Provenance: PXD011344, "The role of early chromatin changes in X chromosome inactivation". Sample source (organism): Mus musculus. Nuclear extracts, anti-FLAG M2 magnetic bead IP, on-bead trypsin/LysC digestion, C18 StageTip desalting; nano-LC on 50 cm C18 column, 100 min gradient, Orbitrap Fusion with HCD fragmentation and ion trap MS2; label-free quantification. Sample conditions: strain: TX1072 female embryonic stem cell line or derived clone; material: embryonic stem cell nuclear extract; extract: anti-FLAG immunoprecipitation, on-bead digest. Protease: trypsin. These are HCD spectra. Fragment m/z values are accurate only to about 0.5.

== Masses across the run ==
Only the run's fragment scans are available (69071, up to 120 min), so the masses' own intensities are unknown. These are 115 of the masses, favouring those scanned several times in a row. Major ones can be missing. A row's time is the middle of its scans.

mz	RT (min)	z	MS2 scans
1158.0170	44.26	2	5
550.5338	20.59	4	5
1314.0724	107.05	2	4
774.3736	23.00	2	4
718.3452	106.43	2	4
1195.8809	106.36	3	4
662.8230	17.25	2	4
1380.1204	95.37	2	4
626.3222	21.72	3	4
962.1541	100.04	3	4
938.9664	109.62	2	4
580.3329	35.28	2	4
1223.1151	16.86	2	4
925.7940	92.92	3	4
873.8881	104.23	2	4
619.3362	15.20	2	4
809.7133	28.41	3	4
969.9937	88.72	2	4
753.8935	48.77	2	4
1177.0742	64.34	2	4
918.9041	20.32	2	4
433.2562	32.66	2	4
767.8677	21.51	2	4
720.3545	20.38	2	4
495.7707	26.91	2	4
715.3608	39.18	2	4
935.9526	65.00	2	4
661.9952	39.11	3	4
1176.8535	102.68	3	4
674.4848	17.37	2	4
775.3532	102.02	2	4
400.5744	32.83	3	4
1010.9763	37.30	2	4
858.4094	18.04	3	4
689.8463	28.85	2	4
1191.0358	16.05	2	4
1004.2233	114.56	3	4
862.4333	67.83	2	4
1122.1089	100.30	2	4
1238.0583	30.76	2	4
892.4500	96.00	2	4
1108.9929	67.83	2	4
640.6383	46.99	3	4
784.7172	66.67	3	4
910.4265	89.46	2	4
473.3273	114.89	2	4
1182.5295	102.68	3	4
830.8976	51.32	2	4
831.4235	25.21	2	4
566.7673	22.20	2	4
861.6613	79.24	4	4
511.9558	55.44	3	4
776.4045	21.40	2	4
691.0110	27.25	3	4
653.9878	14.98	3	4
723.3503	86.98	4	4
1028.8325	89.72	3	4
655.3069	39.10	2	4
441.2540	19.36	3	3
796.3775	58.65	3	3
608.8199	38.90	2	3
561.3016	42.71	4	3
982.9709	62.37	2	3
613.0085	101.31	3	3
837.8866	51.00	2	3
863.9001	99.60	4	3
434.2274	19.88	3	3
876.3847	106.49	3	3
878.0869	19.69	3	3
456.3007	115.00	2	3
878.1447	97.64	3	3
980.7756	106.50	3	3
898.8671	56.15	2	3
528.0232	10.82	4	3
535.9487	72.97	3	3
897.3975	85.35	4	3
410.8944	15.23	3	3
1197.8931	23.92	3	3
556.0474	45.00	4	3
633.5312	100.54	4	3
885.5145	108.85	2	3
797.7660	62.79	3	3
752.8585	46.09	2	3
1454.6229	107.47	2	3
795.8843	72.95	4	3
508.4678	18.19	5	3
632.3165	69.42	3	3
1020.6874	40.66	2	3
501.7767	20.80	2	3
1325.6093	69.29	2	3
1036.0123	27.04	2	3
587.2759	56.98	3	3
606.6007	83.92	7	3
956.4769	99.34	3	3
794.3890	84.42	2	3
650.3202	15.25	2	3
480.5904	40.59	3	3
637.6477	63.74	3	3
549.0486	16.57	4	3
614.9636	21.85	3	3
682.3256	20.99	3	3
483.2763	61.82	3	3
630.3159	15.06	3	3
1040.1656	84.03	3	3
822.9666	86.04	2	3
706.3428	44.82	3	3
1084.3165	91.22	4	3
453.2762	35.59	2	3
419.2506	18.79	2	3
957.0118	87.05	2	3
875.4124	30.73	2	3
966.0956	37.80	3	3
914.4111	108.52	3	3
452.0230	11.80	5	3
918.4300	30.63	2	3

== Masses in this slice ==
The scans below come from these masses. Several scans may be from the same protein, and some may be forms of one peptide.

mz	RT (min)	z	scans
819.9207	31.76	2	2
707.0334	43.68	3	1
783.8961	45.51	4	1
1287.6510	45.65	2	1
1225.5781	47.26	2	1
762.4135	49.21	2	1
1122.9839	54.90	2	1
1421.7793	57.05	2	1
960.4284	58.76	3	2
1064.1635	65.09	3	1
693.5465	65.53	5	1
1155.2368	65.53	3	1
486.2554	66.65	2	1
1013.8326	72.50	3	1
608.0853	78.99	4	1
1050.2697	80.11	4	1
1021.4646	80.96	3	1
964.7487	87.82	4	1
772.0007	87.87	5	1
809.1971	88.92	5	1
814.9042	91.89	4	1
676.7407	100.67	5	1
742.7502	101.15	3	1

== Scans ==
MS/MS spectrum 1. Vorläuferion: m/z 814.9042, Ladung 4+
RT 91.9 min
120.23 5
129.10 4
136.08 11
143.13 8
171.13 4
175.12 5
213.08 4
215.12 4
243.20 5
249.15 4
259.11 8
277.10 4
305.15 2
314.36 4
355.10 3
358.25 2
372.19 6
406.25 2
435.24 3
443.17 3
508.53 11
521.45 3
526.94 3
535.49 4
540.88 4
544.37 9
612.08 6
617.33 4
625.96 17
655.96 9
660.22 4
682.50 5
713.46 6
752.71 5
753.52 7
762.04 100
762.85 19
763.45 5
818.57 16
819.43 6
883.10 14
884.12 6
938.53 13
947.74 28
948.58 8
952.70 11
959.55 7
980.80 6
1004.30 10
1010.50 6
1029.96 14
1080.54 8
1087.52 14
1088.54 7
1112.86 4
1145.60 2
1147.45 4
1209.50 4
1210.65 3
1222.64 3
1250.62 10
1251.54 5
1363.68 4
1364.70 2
ID: GLFEQRVEQYLEELPDTEQSGMNKFLR [0.99]
Source protein: DENN domain-containing protein 2B (Dennd2b, Q924W7)
Peak labels:
imm(F) 120.23
imm(Y) 136.08
a2 143.13
b2 171.13
y1 175.12
y3 435.24
y13+++ 508.53
y9++ 540.88
b9++ 544.37
b10++ 625.96
y11++ 655.96
b11++ 682.50
y13++ 762.04
y14++ 818.57
y15++ 883.10
y16-H2O++ 938.53
y16++ 947.74
y8 952.70
b8 959.55
y17++ 1004.30
y9 1080.54
b9 1087.52
b9 isotope 1088.54
y10 1209.50
y10 isotope 1210.65
a10 1222.64
b10 1250.62
b10 isotope 1251.54
b11 1363.68
b11 isotope 1364.70

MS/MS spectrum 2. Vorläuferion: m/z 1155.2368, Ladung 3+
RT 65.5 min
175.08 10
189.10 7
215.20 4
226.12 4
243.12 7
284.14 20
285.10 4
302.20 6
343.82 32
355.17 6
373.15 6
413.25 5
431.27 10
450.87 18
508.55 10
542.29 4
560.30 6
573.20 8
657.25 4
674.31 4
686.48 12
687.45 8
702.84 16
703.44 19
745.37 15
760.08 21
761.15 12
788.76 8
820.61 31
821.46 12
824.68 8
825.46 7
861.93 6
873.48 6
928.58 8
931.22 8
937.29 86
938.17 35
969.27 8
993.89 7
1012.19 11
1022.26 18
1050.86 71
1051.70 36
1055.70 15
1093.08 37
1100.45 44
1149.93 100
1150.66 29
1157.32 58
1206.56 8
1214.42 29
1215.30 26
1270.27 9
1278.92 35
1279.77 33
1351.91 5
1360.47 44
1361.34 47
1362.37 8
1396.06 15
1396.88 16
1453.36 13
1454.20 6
ID: STLEENAYEDIVGGLPKENPYEDVDLKNRR [0.99]
Source protein: DENN domain-containing protein 2B (Dennd2b, Q924W7)
Peak labels:
y1 175.08
b2 189.10
b3-H2O 284.14
b3 302.20
y5++ 343.82
b7++ 373.15
b4-H2O 413.25
b4 431.27
y7++ 450.87
y8++ 508.55
b5-H2O 542.29
b5 560.30
b6-NH3 657.25
b6 674.31
y5 686.48
y11++ 702.84
b7 745.37
y12++ 760.08
y13++ 824.68
y15++ 937.29
y25+++ 969.27
y16++ 993.89
y26+++ 1012.19
y17++ 1022.26
y18++ 1050.86
y19++ 1100.45
y21++ 1214.42
y22++ 1278.92
y23++ 1360.47
y24++ 1396.06

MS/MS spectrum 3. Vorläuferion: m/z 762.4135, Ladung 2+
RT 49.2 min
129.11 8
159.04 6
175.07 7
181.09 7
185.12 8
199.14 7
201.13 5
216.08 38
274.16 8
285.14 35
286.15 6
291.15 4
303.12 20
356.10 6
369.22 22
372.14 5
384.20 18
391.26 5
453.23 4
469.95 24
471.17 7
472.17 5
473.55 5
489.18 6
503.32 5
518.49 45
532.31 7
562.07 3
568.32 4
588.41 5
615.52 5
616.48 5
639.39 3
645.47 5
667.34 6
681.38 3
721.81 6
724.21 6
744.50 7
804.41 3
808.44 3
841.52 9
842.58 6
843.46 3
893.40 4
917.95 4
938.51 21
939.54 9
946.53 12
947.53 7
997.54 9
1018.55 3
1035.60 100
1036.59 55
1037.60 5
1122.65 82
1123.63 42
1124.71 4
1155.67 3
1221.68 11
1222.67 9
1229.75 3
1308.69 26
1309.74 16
ID: SQSVSPPPVLYPPR [0.99]
Source protein: DENN domain-containing protein 2B (Dennd2b, Q924W7)
Peak labels:
y1 175.07
b2-NH3 199.14
b2 216.08
b3-H2O 285.14
b3 303.12
y3 369.22
b4-H2O 384.20
y8++ 469.95
b5 489.18
y9++ 518.49
y4 532.31
b6-H2O 568.32
y5 645.47
y6 744.50
y7 841.52
y7 isotope 842.58
y8 938.51
y8 isotope 939.54
y9-NH3 1018.55
y9 1035.60
y9 isotope 1036.59
y10 1122.65
y10 isotope 1123.63
b11 1155.67
y11 1221.68
y11 isotope 1222.67
y12 1308.69
y12 isotope 1309.74

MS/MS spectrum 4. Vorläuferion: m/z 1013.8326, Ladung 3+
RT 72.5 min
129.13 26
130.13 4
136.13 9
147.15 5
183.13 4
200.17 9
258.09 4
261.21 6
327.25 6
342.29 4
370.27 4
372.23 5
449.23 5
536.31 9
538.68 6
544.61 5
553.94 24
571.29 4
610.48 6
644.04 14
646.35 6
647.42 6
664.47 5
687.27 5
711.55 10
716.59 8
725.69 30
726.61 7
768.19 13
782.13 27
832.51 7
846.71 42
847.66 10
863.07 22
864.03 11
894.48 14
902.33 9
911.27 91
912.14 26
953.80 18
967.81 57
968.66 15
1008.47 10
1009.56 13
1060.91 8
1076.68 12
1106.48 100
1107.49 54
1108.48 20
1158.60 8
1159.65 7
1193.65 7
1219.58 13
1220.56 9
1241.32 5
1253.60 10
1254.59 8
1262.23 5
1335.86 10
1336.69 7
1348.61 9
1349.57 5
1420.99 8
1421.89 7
ID: AKGLFEQRVEQYLEELPDTEQSGMNK [0.99]
Source protein: DENN domain-containing protein 2B (Dennd2b, Q924W7)
Peak labels:
b3++ or y1-H2O 129.13
imm(Y) 136.13
y1 147.15
b2-NH3 183.13
b2 200.17
y2 261.21
a4 342.29
b4 370.27
y4 449.23
y5 536.31
y10++ 553.94
y11++ 610.48
b11++ 644.04
y6 664.47
b12++ 725.69
b13++ 782.13
b14++ 846.71
y8 894.48
b15++ 911.27
b16++ 967.81
y9 1009.56
y10 1106.48
y10 isotope 1107.49
b10 1158.60
b10 isotope 1159.65
y11 1219.58
y11 isotope 1220.56
y21++ 1262.23
y22++ 1335.86
y12 1348.61
y12 isotope 1349.57
y24++ 1420.99

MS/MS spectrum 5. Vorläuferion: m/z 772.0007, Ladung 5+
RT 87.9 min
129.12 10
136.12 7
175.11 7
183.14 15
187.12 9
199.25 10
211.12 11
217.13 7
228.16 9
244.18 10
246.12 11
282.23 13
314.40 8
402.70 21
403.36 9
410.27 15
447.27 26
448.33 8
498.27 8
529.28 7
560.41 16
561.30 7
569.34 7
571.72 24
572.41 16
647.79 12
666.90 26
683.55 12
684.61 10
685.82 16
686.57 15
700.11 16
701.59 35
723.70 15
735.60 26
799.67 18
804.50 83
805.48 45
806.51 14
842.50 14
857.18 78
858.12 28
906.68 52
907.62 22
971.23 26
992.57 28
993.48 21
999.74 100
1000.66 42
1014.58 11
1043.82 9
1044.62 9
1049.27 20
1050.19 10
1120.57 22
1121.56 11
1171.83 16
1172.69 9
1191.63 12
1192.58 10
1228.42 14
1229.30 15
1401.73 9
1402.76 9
ID: KREDQKETVQGAVQDVEGVAACLPLAQSTPFLGAGSR [0.99]
Source protein: DENN domain-containing protein 2B (Dennd2b, Q924W7)
Peak labels:
y1 175.11
y2-H2O 244.18
y5 447.27
y5 isotope 448.33
b4 529.28
y6 560.41
y6 isotope 561.30
b18+++ 666.90
b12++ 685.82
y14++ 701.59
b20+++ 723.70
b13++ 735.60
b14++ 799.67
y8 804.50
y8 isotope 805.48
b15++ 857.18
b16++ 906.68
b17++ 971.23
y10 992.57
y10 isotope 993.48
b18++ 999.74
b19++ 1049.27
b22++ 1171.83
y12 1191.63
y12 isotope 1192.58
b23++ 1228.42
y14 1401.73
y14 isotope 1402.76

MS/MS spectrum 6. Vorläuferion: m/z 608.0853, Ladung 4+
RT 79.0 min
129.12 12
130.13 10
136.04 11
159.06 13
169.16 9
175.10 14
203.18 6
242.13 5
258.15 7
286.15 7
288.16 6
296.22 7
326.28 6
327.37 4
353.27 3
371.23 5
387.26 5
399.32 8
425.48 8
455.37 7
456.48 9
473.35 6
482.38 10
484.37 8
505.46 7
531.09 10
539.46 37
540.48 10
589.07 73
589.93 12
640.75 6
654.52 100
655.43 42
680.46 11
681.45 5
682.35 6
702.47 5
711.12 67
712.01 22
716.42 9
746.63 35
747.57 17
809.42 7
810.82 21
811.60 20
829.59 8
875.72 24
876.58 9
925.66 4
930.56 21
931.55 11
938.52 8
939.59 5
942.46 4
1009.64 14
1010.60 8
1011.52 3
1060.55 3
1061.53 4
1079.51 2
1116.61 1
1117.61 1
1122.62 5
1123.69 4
ID: LKELPVEEALMVNLGSDRFIR [0.99]
Source protein: DENN domain-containing protein 2B (Dennd2b, Q924W7)
Peak labels:
y1 175.10
b2 242.13
y2 288.16
y4++ 296.22
b3-H2O 353.27
b3 371.23
y8++ 482.38
b4 484.37
b9++ 505.46
y9++ 539.46
y10++ 589.07
y11++ 654.52
b6 680.46
b6 isotope 681.45
y12++ 711.12
y13++ 746.63
b7 809.42
y15++ 875.72
b8 938.52
b8 isotope 939.59
b9 1009.64
b9 isotope 1010.60
y9-NH3 1060.55
b10 1122.62
b10 isotope 1123.69

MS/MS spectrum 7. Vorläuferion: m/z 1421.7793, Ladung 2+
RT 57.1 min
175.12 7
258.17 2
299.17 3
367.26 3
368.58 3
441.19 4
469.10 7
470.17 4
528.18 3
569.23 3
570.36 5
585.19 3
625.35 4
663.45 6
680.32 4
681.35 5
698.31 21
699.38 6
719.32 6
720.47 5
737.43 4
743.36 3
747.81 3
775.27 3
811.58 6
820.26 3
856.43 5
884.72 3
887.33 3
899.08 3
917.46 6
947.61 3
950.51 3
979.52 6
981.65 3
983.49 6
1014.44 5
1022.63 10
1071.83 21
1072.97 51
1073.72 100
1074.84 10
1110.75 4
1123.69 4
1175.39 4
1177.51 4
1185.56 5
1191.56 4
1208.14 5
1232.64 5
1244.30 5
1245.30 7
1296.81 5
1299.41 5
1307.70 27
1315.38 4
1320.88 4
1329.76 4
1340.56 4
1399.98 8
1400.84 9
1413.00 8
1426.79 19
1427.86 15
ID: TKPSNGLPPSPTPAAPPPLPSTPAPPVTR [0.90]
Source protein: DENN domain-containing protein 2B (Dennd2b, Q924W7)
Peak labels:
y1 175.12
y2-H2O 258.17
a3 299.17
b5 528.18
y5 569.23
b6 585.19
b7-H2O 680.32
b7-NH3 681.35
b7 698.31
b7 isotope 699.38
y7-H2O 719.32
y7 737.43
b10 979.52
y10 1022.63
y22++ 1072.97
y12 1232.64
y27++ 1307.70
y13 1329.76
y14 1426.79
y14 isotope 1427.86

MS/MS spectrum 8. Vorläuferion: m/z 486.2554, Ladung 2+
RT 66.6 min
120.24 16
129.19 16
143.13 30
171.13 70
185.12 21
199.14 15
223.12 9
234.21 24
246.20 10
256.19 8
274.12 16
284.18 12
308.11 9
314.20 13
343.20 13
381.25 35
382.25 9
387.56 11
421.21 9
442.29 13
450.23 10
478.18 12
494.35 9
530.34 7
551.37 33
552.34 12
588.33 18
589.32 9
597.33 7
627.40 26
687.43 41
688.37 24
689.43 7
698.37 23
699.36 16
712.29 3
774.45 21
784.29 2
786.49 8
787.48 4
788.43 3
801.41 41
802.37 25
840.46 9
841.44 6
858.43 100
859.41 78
ID: LGCFGLFSK [0.98]
Source protein: DENN domain-containing protein 2B (Dennd2b, Q924W7) (or a close relative)
Peak labels:
imm(F) 120.24
y1-H2O 129.19
a2 143.13
b2 171.13
y2 234.21
a3 246.20
b3-H2O 256.19
b3 274.12
y3 381.25
y3 isotope 382.25
b4 421.21
a5 450.23
b5 478.18
y4 494.35
y5 551.37
y5 isotope 552.34
y6 698.37
y7-NH3 784.29
y7 801.41
y7 isotope 802.37
y8-H2O 840.46
y8 858.43

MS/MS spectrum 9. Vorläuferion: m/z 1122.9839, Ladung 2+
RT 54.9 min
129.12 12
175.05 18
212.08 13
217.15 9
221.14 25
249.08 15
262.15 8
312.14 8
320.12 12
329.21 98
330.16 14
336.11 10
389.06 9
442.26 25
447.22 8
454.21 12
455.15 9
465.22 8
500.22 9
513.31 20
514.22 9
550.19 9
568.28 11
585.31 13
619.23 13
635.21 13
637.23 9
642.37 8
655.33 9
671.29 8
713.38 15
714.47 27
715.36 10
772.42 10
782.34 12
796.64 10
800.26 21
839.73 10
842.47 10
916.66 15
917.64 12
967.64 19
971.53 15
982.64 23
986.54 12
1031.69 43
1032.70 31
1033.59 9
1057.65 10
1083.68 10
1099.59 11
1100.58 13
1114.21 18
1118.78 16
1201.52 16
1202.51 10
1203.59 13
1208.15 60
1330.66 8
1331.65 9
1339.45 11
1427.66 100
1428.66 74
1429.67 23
ID: TFSECSYPETEEEAEALPGR [0.99]
Source protein: DENN domain-containing protein 2B (Dennd2b, Q924W7)
Peak labels:
y1 175.05
a2 221.14
b2 249.08
y3-NH3 312.14
y3 329.21
b3 336.11
y4 442.26
b4-H2O 447.22
b4 465.22
y5 513.31
y5 isotope 514.22
b5-H2O 550.19
b5 568.28
b6-H2O 637.23
y6 642.37
b6 655.33
y7 713.38
y13++ 714.47
b7-H2O 800.26
y8 842.47
y9 971.53
y10 1100.58
prec-H2O++ 1114.21
y11 1201.52
y11 isotope 1202.51
y12 1330.66
y13 1427.66
y13 isotope 1428.66

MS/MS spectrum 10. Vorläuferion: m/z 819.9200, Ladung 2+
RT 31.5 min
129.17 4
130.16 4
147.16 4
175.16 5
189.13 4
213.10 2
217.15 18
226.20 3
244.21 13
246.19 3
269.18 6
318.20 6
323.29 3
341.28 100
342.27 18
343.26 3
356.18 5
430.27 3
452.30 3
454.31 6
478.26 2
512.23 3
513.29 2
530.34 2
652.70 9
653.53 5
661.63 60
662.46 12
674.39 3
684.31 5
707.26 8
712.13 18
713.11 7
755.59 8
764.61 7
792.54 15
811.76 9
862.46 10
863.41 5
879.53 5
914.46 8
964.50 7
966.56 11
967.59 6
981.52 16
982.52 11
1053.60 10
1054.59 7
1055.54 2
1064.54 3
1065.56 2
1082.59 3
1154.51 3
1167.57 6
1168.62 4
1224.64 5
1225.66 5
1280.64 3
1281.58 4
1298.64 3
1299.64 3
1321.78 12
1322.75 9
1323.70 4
ID: SETPGNSSSPQLLPPK [0.99]
Source protein: DENN domain-containing protein 2B (Dennd2b, Q924W7)
Peak labels:
y1-H2O 129.17
y1-NH3 130.16
y1 147.16
a2 189.13
b2 217.15
y2-H2O 226.20
y2 244.21
b3 318.20
y3-H2O 323.29
y3 341.28
y13++ 661.63
y14++ 712.13
y7 792.54
prec-NH3++ 811.76
y8-NH3 862.46
y8-NH3 isotope 863.41
y8 879.53
y9 966.56
y9 isotope 967.59
y10 1053.60
b12-H2O 1167.57
y12 1224.64
y12 isotope 1225.66
b13-H2O 1280.64
b13-NH3 1281.58
b13 1298.64
b13 isotope 1299.64
y13 1321.78
y13 isotope 1322.75

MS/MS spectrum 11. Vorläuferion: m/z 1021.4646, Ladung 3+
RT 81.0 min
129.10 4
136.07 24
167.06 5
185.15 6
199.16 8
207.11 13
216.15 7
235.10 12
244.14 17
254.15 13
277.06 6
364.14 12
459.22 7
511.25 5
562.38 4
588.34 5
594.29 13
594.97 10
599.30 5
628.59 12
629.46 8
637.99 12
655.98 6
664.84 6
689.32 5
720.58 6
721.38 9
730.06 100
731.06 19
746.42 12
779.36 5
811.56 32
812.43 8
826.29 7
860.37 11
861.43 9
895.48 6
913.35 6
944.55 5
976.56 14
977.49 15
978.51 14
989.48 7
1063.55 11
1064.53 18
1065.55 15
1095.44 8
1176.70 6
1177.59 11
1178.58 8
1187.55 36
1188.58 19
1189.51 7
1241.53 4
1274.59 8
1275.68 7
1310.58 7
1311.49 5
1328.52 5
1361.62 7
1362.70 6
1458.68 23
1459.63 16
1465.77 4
ID: SFEFEDASSLQSLYPSSPTENGTESQPK [0.99]
Source protein: DENN domain-containing protein 2B (Dennd2b, Q924W7)
Peak labels:
y1-H2O 129.10
imm(Y) 136.07
a2 207.11
b2 235.10
y2 244.14
b3 364.14
y4 459.22
b4 511.25
y5 588.34
y11++ 594.29
y12++ 637.99
y6 689.32
y14++ 730.06
y7 746.42
y15++ 811.56
b7 826.29
y8 860.37
b8 913.35
y9 989.48
b10-H2O 1095.44
y11 1187.55
y11 isotope 1188.58
b11 1241.53
y12 1274.59
y12 isotope 1275.68
b12-H2O 1310.58
b12 1328.52
y13 1361.62
y13 isotope 1362.70
y14 1458.68
y14 isotope 1459.63

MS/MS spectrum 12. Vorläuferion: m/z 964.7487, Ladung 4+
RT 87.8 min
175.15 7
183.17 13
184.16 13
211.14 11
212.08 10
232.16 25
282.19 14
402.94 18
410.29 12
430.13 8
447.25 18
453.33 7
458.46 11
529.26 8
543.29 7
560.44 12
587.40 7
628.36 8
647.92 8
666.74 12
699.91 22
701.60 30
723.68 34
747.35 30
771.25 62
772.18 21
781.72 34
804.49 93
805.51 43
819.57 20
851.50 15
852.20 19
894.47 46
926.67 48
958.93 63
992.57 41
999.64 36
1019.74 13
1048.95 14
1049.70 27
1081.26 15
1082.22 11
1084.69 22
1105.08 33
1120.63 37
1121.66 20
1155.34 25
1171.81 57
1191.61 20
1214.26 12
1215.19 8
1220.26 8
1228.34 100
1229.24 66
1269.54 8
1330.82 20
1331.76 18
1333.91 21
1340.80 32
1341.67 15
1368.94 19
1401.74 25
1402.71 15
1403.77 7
The same neutral mass as scan 5, at another charge and at about the same time. The peaks in common include scan 5's y1, y5, y6, y8, y10, y12, y14 and y14++.
ID: KREDQKETVQGAVQDVEGVAACLPLAQSTPFLGAGSR [0.90]
Source protein: DENN domain-containing protein 2B (Dennd2b, Q924W7)
Peak labels:
y1 175.15
y8++ 402.94
y5-NH3 430.13
y5 447.25
y9++ 453.33
b4 529.26
y6-NH3 543.29
y6 560.44
y12-H2O++ 587.40
b19+++ 699.91
y14++ 701.60
b20+++ 723.68
b21+++ 747.35
b22+++ 781.72
y8 804.49
y8 isotope 805.51
y20++ 958.93
y10 992.57
b18++ 999.64
b19++ 1048.95
b20++ 1084.69
y11 1120.63
y11 isotope 1121.66
b22++ 1171.81
y12 1191.61
b23++ 1228.34
b26++ 1368.94
y14 1401.74
y14 isotope 1402.71

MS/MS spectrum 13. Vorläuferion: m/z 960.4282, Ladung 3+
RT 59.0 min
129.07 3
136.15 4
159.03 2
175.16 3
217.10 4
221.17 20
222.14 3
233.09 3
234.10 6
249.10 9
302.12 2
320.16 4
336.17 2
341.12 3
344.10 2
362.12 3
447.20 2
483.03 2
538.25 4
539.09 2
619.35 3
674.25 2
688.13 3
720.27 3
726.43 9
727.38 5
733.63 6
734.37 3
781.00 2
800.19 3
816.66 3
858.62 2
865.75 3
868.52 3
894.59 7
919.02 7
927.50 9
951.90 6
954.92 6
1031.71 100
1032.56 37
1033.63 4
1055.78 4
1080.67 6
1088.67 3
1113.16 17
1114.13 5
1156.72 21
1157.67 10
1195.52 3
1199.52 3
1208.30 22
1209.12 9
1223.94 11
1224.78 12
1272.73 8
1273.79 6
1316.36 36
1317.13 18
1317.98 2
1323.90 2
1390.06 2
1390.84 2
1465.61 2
Relative to scan 9, this peptide measures about 634.31 Da heavier. Recurring here: scan 9's b2, b3 and y1. Shifted by that mass, divided by the ion's charge: that scan's y13++ to 1031.71 (y18++ here).
ID: TFSECSYPETEEEAEALPGRDSLYR [0.99]
Source protein: DENN domain-containing protein 2B (Dennd2b, Q924W7)
Peak labels:
imm(Y) 136.15
y1 175.16
a2 221.17
b2 249.10
y2-H2O 320.16
b3 336.17
b4-H2O 447.20
y4 538.25
y18++ 1031.71
y19++ 1113.16
y20++ 1156.72
y21++ 1208.30
y22++ 1272.73
y23++ 1316.36

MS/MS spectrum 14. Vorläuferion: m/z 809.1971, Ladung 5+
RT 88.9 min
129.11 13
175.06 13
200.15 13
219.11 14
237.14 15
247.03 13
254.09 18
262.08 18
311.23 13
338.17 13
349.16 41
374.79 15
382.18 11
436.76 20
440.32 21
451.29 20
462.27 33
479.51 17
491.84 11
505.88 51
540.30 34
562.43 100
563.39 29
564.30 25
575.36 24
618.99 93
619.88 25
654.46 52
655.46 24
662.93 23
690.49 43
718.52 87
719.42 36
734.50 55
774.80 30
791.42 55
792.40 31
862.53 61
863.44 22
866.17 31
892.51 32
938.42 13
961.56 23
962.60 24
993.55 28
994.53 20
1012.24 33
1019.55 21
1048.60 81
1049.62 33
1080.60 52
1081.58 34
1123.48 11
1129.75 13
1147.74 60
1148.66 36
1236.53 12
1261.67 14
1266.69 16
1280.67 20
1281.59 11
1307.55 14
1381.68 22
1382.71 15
ID: RHSHDDMMLLAQLSLPSSPSSLNEDSLSTTSELLSSR [0.99]
Source protein: DENN domain-containing protein 2B (Dennd2b, Q924W7)
Peak labels:
a1 129.11
y1 175.06
y2 262.08
y3 349.16
b6++ 374.79
b7++ 440.32
y4 462.27
b8++ 505.88
b9++ 562.43
y5 575.36
b10++ 618.99
b11++ 654.46
b12++ 718.52
b13++ 774.80
y7 791.42
y7 isotope 792.40
y8 892.51
y9 993.55
y9 isotope 994.53
y19++ 1012.24
y10 1080.60
y10 isotope 1081.58
b9 1123.48
y22++ 1147.74
b10 1236.53
y12 1280.67
y12 isotope 1281.59
b11 1307.55
b25++ 1381.68

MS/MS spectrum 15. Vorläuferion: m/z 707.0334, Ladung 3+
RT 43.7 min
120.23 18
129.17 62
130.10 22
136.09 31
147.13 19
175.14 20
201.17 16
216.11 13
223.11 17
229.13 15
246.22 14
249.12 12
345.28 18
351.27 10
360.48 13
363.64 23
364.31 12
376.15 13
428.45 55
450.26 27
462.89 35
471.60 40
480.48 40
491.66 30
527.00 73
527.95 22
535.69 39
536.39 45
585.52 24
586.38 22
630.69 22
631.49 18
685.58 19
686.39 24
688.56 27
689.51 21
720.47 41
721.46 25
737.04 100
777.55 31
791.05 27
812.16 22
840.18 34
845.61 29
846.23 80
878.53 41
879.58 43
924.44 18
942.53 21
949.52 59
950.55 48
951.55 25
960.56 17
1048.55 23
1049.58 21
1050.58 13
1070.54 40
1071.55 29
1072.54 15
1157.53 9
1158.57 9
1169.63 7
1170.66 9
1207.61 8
ID: RGHVFEESQVAGTPMFVVK via the M+1 peak [0.90]
Peak labels:
imm(F) 120.23
a1 or y1-H2O 129.17
y1 147.13
y2 246.22
y3 345.28
b3 351.27
b6++ 363.64
b7++ 428.45
b4 450.26
b9-H2O++ 527.00
b9++ 535.69
b10++ 585.52
y6 720.47
y6 isotope 721.46
y8 878.53
b8-H2O 924.44
b8 942.53
y9 949.52
y10 1048.55
b9 1070.54
b9 isotope 1071.55
b10 1169.63

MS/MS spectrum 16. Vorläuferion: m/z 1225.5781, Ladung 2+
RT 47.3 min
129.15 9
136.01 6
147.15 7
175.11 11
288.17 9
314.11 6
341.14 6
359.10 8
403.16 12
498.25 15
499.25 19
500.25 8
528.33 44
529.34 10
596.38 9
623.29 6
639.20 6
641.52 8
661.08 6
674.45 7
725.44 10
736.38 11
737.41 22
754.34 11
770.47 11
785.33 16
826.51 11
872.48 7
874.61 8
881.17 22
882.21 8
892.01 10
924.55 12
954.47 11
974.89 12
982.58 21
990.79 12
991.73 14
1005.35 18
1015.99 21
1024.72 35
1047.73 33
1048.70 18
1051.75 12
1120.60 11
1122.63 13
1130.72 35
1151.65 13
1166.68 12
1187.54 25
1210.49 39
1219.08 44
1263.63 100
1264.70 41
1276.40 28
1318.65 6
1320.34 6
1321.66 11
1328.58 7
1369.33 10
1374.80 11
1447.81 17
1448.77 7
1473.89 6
ID: TTEAPCSPGSQQPPSPDELPANVK [0.90]
Source protein: Isoform 1 of Protein scribble homolog (Scrib, Q80U72-1)
Peak labels:
y1-H2O 129.15
y1 147.15
a2 175.11
b3-H2O 314.11
b4 403.16
b5 500.25
y5 528.33
y5 isotope 529.34
y6 641.52
y7 770.47
y17++ 881.17
y18++ 924.55
y9 982.58
y20++ 1024.72
y11 1166.68
b12 1187.54
y12 1263.63
y12 isotope 1264.70

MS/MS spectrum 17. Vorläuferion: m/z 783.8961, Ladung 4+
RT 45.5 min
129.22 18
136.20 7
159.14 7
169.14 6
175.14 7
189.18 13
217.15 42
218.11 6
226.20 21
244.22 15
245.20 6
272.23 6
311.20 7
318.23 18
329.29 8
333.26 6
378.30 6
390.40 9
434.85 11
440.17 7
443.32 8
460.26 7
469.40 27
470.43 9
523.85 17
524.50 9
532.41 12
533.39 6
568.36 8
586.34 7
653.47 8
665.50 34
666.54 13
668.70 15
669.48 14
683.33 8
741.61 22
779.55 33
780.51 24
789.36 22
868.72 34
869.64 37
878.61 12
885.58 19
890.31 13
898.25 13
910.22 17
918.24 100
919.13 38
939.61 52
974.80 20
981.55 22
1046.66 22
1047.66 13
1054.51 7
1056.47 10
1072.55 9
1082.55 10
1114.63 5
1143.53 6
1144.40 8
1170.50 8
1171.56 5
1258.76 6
Against scan 10, the neutral mass is about 1493.73 Da heavier. Shared peaks include scan 10's b2, b3 and y2.
ID: SETPGNSSSPQLLPPKSS(+79.97)PDPAVNPVPKPK [0.70]; else SETPGNSSSPQLLPPKS(+79.97)SPDPAVNPVPKPK [0.25]
Source protein: DENN domain-containing protein 2B (Dennd2b, Q924W7)
Peak labels (first sequence):
y1-H2O 129.22
a2 189.18
b2 217.15
y2-H2O 226.20
y2 244.22
b3 318.23
y6++ 333.26
y7++ 390.40
y4 469.40
y4 isotope 470.43
y10++ 523.85
y5 568.36
b6 586.34
y6 665.50
y6 isotope 666.54
y7 779.55
y16++ 869.64
y8 878.61
y17++ 918.24
y27+++ 939.61
y18++ 974.80
y10 1046.66
y10 isotope 1047.66
b11-H2O 1054.51
b11 1072.55
y12 1258.76

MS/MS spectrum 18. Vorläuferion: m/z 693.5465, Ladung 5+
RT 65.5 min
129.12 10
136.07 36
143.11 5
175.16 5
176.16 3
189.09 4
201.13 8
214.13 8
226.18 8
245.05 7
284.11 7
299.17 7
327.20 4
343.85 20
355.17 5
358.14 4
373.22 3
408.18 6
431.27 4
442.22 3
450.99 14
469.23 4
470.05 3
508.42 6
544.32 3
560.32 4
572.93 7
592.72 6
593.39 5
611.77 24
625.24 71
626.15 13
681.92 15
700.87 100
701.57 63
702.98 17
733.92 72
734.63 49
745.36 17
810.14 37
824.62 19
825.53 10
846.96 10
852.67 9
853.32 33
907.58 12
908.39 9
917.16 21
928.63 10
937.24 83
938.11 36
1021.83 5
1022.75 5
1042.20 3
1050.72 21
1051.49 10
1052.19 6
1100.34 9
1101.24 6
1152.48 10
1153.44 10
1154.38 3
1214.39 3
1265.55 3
The same neutral mass as scan 2, in a different charge state and at about the same time. The peaks in common include that scan's y7++, y8++, y11++, y13++, y15++, y18++, y19++ and y21++.
ID: STLEENAYEDIVGGLPKENPYEDVDLKNRR [0.99]
Source protein: DENN domain-containing protein 2B (Dennd2b, Q924W7)
Peak labels:
imm(Y) 136.07
y1 175.16
b2 189.09
b3-H2O 284.11
y5++ 343.85
b4 431.27
y7++ 450.99
y8++ 508.42
b5 560.32
y9++ 572.93
y15+++ 625.24
y17+++ 681.92
y18+++ 700.87
y11++ 702.98
y19+++ 733.92
b7 745.36
y21+++ 810.14
y13++ 824.62
y15++ 937.24
y18++ 1050.72
y19++ 1100.34
b10 1152.48
y21++ 1214.39
b11 1265.55

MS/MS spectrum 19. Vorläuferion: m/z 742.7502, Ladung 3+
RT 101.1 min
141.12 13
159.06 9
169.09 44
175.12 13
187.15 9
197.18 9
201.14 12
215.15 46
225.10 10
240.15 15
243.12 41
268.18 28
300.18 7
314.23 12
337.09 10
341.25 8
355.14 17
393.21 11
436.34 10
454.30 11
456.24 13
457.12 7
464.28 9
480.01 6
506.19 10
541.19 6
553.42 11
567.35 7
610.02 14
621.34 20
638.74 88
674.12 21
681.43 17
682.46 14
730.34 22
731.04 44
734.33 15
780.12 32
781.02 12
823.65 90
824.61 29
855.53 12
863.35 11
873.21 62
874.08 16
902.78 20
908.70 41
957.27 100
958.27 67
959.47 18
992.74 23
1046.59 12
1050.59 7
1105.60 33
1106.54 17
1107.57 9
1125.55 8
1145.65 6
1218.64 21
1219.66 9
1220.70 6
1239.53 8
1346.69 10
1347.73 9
ID: ELAPAVSVLQLFCSSPKPALR [0.99]
Source protein: Coatomer subunit gamma-2 (Copg2, Q9QXK3)
Peak labels:
y1 175.12
a2 215.15
b2-H2O 225.10
b2 243.12
b3 314.23
y3-H2O or y6++ 341.25
b4-H2O 393.21
a5 454.30
y4 456.24
b5-H2O 464.28
y9++ 480.01
y10++ 553.42
y5-NH3 567.35
y11++ 610.02
y18+++ 638.74
y12++ 674.12
y6 681.43
y13++ or b14++ 730.34
y14++ 780.12
y15++ 823.65
y8 855.53
y16++ 873.21
y17++ 908.70
y18++ 957.27
y19++ 992.74
y10 1105.60
y10 isotope 1106.54
y11 1218.64
y11 isotope 1219.66
y12 1346.69
y12 isotope 1347.73

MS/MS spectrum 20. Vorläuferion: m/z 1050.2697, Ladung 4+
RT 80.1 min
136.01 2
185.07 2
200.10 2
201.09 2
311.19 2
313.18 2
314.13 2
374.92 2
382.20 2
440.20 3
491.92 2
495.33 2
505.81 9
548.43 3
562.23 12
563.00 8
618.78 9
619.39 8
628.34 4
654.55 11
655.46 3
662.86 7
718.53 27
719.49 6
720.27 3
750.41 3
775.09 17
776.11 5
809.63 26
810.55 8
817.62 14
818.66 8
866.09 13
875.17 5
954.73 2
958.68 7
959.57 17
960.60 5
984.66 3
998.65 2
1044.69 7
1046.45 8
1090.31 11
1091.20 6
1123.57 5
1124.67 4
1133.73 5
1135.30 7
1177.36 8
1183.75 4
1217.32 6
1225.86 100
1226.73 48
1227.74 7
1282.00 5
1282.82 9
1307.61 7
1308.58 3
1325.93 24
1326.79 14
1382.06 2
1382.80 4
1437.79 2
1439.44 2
Against scan 14, the neutral mass is about 156.10 Da heavier. Recurring here: scan 14's b7++, b8++, b9, b9++, b11, b11++, b12++ and b13++. Moved by the same mass, divided by the ion's charge: scan 14's y19++ to 1090.31 (y20++ here), y22++ to 1225.86 (y23++ here).
ID: RHSHDDMMLLAQLSLPSSPSSLNEDSLSTTSELLSSRR [0.90]
Source protein: DENN domain-containing protein 2B (Dennd2b, Q924W7)
Peak labels:
y2-H2O 313.18
b7++ 440.20
b8++ 505.81
b9++ 562.23
b10++ or y11++ 618.78
b11++ 654.55
b12++ 718.53
b13++ 775.09
b14-H2O++ 809.63
y23+++ 817.62
b15-H2O++ 866.09
b15++ 875.17
y17++ 954.73
y20++ 1090.31
b9 1123.57
b9 isotope 1124.67
y21++ 1133.73
y22++ 1177.36
y23++ 1225.86
y24++ 1282.00
b11 1307.61
b11 isotope 1308.58
y25++ 1325.93

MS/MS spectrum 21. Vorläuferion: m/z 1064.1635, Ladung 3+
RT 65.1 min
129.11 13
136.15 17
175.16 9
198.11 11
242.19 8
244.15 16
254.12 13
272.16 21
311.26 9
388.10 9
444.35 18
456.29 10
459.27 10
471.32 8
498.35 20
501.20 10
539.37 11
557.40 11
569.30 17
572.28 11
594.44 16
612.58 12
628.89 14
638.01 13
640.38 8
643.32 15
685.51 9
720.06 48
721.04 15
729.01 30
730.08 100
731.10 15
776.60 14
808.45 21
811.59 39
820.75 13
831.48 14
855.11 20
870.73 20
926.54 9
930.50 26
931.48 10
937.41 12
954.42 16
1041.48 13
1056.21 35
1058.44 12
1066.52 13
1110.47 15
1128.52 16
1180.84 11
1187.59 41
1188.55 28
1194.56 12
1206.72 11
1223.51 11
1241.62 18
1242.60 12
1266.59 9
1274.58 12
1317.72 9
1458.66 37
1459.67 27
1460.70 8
Compared with scan 11, the neutral mass is about 128.10 Da heavier. The peaks in common include scan 11's y4, y11, y11++, y12, y12++, y14, y14++ and y15++. Moved by the same mass: that scan's b7 to 954.42 (b8 here), b8 to 1041.48 (b9 here).
ID: KSFEFEDASSLQSLYPSSPTENGTESQPK [0.90]
Source protein: DENN domain-containing protein 2B (Dennd2b, Q924W7)
Peak labels:
y1-H2O 129.11
imm(Y) 136.15
b2-H2O 198.11
y2 244.15
y4 459.27
y11++ 594.44
y12++ 638.01
b12++ 685.51
b13++ 729.01
y14++ 730.08
b14-H2O++ 776.60
y15++ 811.59
b8-NH3 937.41
b8 954.42
b9 1041.48
prec-H2O+++ 1058.44
y20-H2O++ 1066.52
b10-H2O 1110.47
b10 1128.52
y11 1187.59
y11 isotope 1188.55
b11-H2O or b22++ 1223.51
b11 1241.62
b11 isotope 1242.60
y12 1274.58
y14 1458.66
y14 isotope 1459.67

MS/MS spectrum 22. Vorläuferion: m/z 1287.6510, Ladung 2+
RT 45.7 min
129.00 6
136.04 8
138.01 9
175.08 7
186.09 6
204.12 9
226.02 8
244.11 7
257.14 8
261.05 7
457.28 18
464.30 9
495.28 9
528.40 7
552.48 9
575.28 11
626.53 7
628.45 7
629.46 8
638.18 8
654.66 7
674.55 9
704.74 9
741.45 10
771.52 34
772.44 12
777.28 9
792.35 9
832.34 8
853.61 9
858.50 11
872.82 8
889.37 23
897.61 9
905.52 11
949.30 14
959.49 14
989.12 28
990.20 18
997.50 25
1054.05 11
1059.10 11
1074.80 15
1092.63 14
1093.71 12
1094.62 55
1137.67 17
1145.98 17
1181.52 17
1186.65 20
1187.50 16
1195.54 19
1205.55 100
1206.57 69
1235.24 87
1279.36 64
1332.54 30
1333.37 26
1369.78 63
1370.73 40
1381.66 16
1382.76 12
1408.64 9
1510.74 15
ID: HSRNPSLLGQDPSPETSPPICTLK [0.90]
Source protein: DENN domain-containing protein 2B (Dennd2b, Q924W7)
Peak labels:
y1-H2O 129.00
y4 464.30
b4 495.28
b5-NH3 575.28
y6 674.55
y7 771.52
y7 isotope 772.44
b7 792.35
y8 858.50
b8 905.52
y9 959.49
b11 1205.55
b11 isotope 1206.57
y13 1369.78
y13 isotope 1370.73

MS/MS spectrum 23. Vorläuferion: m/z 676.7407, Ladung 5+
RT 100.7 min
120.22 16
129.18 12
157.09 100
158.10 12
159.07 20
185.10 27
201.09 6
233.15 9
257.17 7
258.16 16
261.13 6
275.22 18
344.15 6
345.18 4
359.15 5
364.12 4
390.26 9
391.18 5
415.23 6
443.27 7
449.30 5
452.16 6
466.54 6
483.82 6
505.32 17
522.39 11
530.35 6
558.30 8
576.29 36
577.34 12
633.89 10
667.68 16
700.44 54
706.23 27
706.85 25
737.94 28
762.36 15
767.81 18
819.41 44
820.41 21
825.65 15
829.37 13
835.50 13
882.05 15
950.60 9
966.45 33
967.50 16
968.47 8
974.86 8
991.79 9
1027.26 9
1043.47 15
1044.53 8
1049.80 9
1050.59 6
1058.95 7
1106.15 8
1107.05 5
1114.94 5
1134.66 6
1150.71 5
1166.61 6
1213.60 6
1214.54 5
ID: unassigned

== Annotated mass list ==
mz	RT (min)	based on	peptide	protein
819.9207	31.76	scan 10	SETPGNSSSPQLLPPK	Dennd2b
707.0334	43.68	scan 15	RGHVFEESQVAGTPMFVVK via the M+1 peak	-
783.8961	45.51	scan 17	SETPGNSSSPQLLPPKSS(+79.97)PDPAVNPVPKPK (site uncertain)	Dennd2b
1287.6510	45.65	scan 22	HSRNPSLLGQDPSPETSPPICTLK	Dennd2b
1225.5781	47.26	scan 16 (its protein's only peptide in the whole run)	TTEAPCSPGSQQPPSPDELPANVK	Scrib (rests on one peptide)
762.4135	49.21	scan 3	SQSVSPPPVLYPPR	Dennd2b
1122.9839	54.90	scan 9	TFSECSYPETEEEAEALPGR	Dennd2b
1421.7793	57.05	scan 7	TKPSNGLPPSPTPAAPPPLPSTPAPPVTR	Dennd2b
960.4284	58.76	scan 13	TFSECSYPETEEEAEALPGRDSLYR	Dennd2b
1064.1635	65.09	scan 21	KSFEFEDASSLQSLYPSSPTENGTESQPK	Dennd2b
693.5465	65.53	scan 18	STLEENAYEDIVGGLPKENPYEDVDLKNRR	Dennd2b
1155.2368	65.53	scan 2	STLEENAYEDIVGGLPKENPYEDVDLKNRR	Dennd2b
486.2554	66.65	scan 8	LGCFGLFSK	Dennd2b (or a close relative)
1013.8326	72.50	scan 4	AKGLFEQRVEQYLEELPDTEQSGMNK	Dennd2b
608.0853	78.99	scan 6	LKELPVEEALMVNLGSDRFIR	Dennd2b
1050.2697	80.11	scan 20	RHSHDDMMLLAQLSLPSSPSSLNEDSLSTTSELLSSRR	Dennd2b
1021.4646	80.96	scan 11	SFEFEDASSLQSLYPSSPTENGTESQPK	Dennd2b
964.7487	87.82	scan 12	KREDQKETVQGAVQDVEGVAACLPLAQSTPFLGAGSR	Dennd2b
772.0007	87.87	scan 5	KREDQKETVQGAVQDVEGVAACLPLAQSTPFLGAGSR	Dennd2b
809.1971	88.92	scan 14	RHSHDDMMLLAQLSLPSSPSSLNEDSLSTTSELLSSR	Dennd2b
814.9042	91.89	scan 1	GLFEQRVEQYLEELPDTEQSGMNKFLR	Dennd2b
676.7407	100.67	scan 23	unknown	-
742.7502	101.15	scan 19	ELAPAVSVLQLFCSSPKPALR	Copg2

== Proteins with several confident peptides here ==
- Scans 1, 2, 3, 4, 5, 6, 7, 8, 9, 10, 11, 12, 13, 14, 17, 18, 20, 21 and 22: 17 peptides of DENN domain-containing protein 2B (Dennd2b, Q924W7). These scans cover residues 28-41, 71-94, 109-145, 228-252, 359-388, 401-429, 445-473, 478-507, 569-606, 799-807, 956-976 and 1093-1121 of its 1134 residues. 1 of the peptides could also come from a close relative.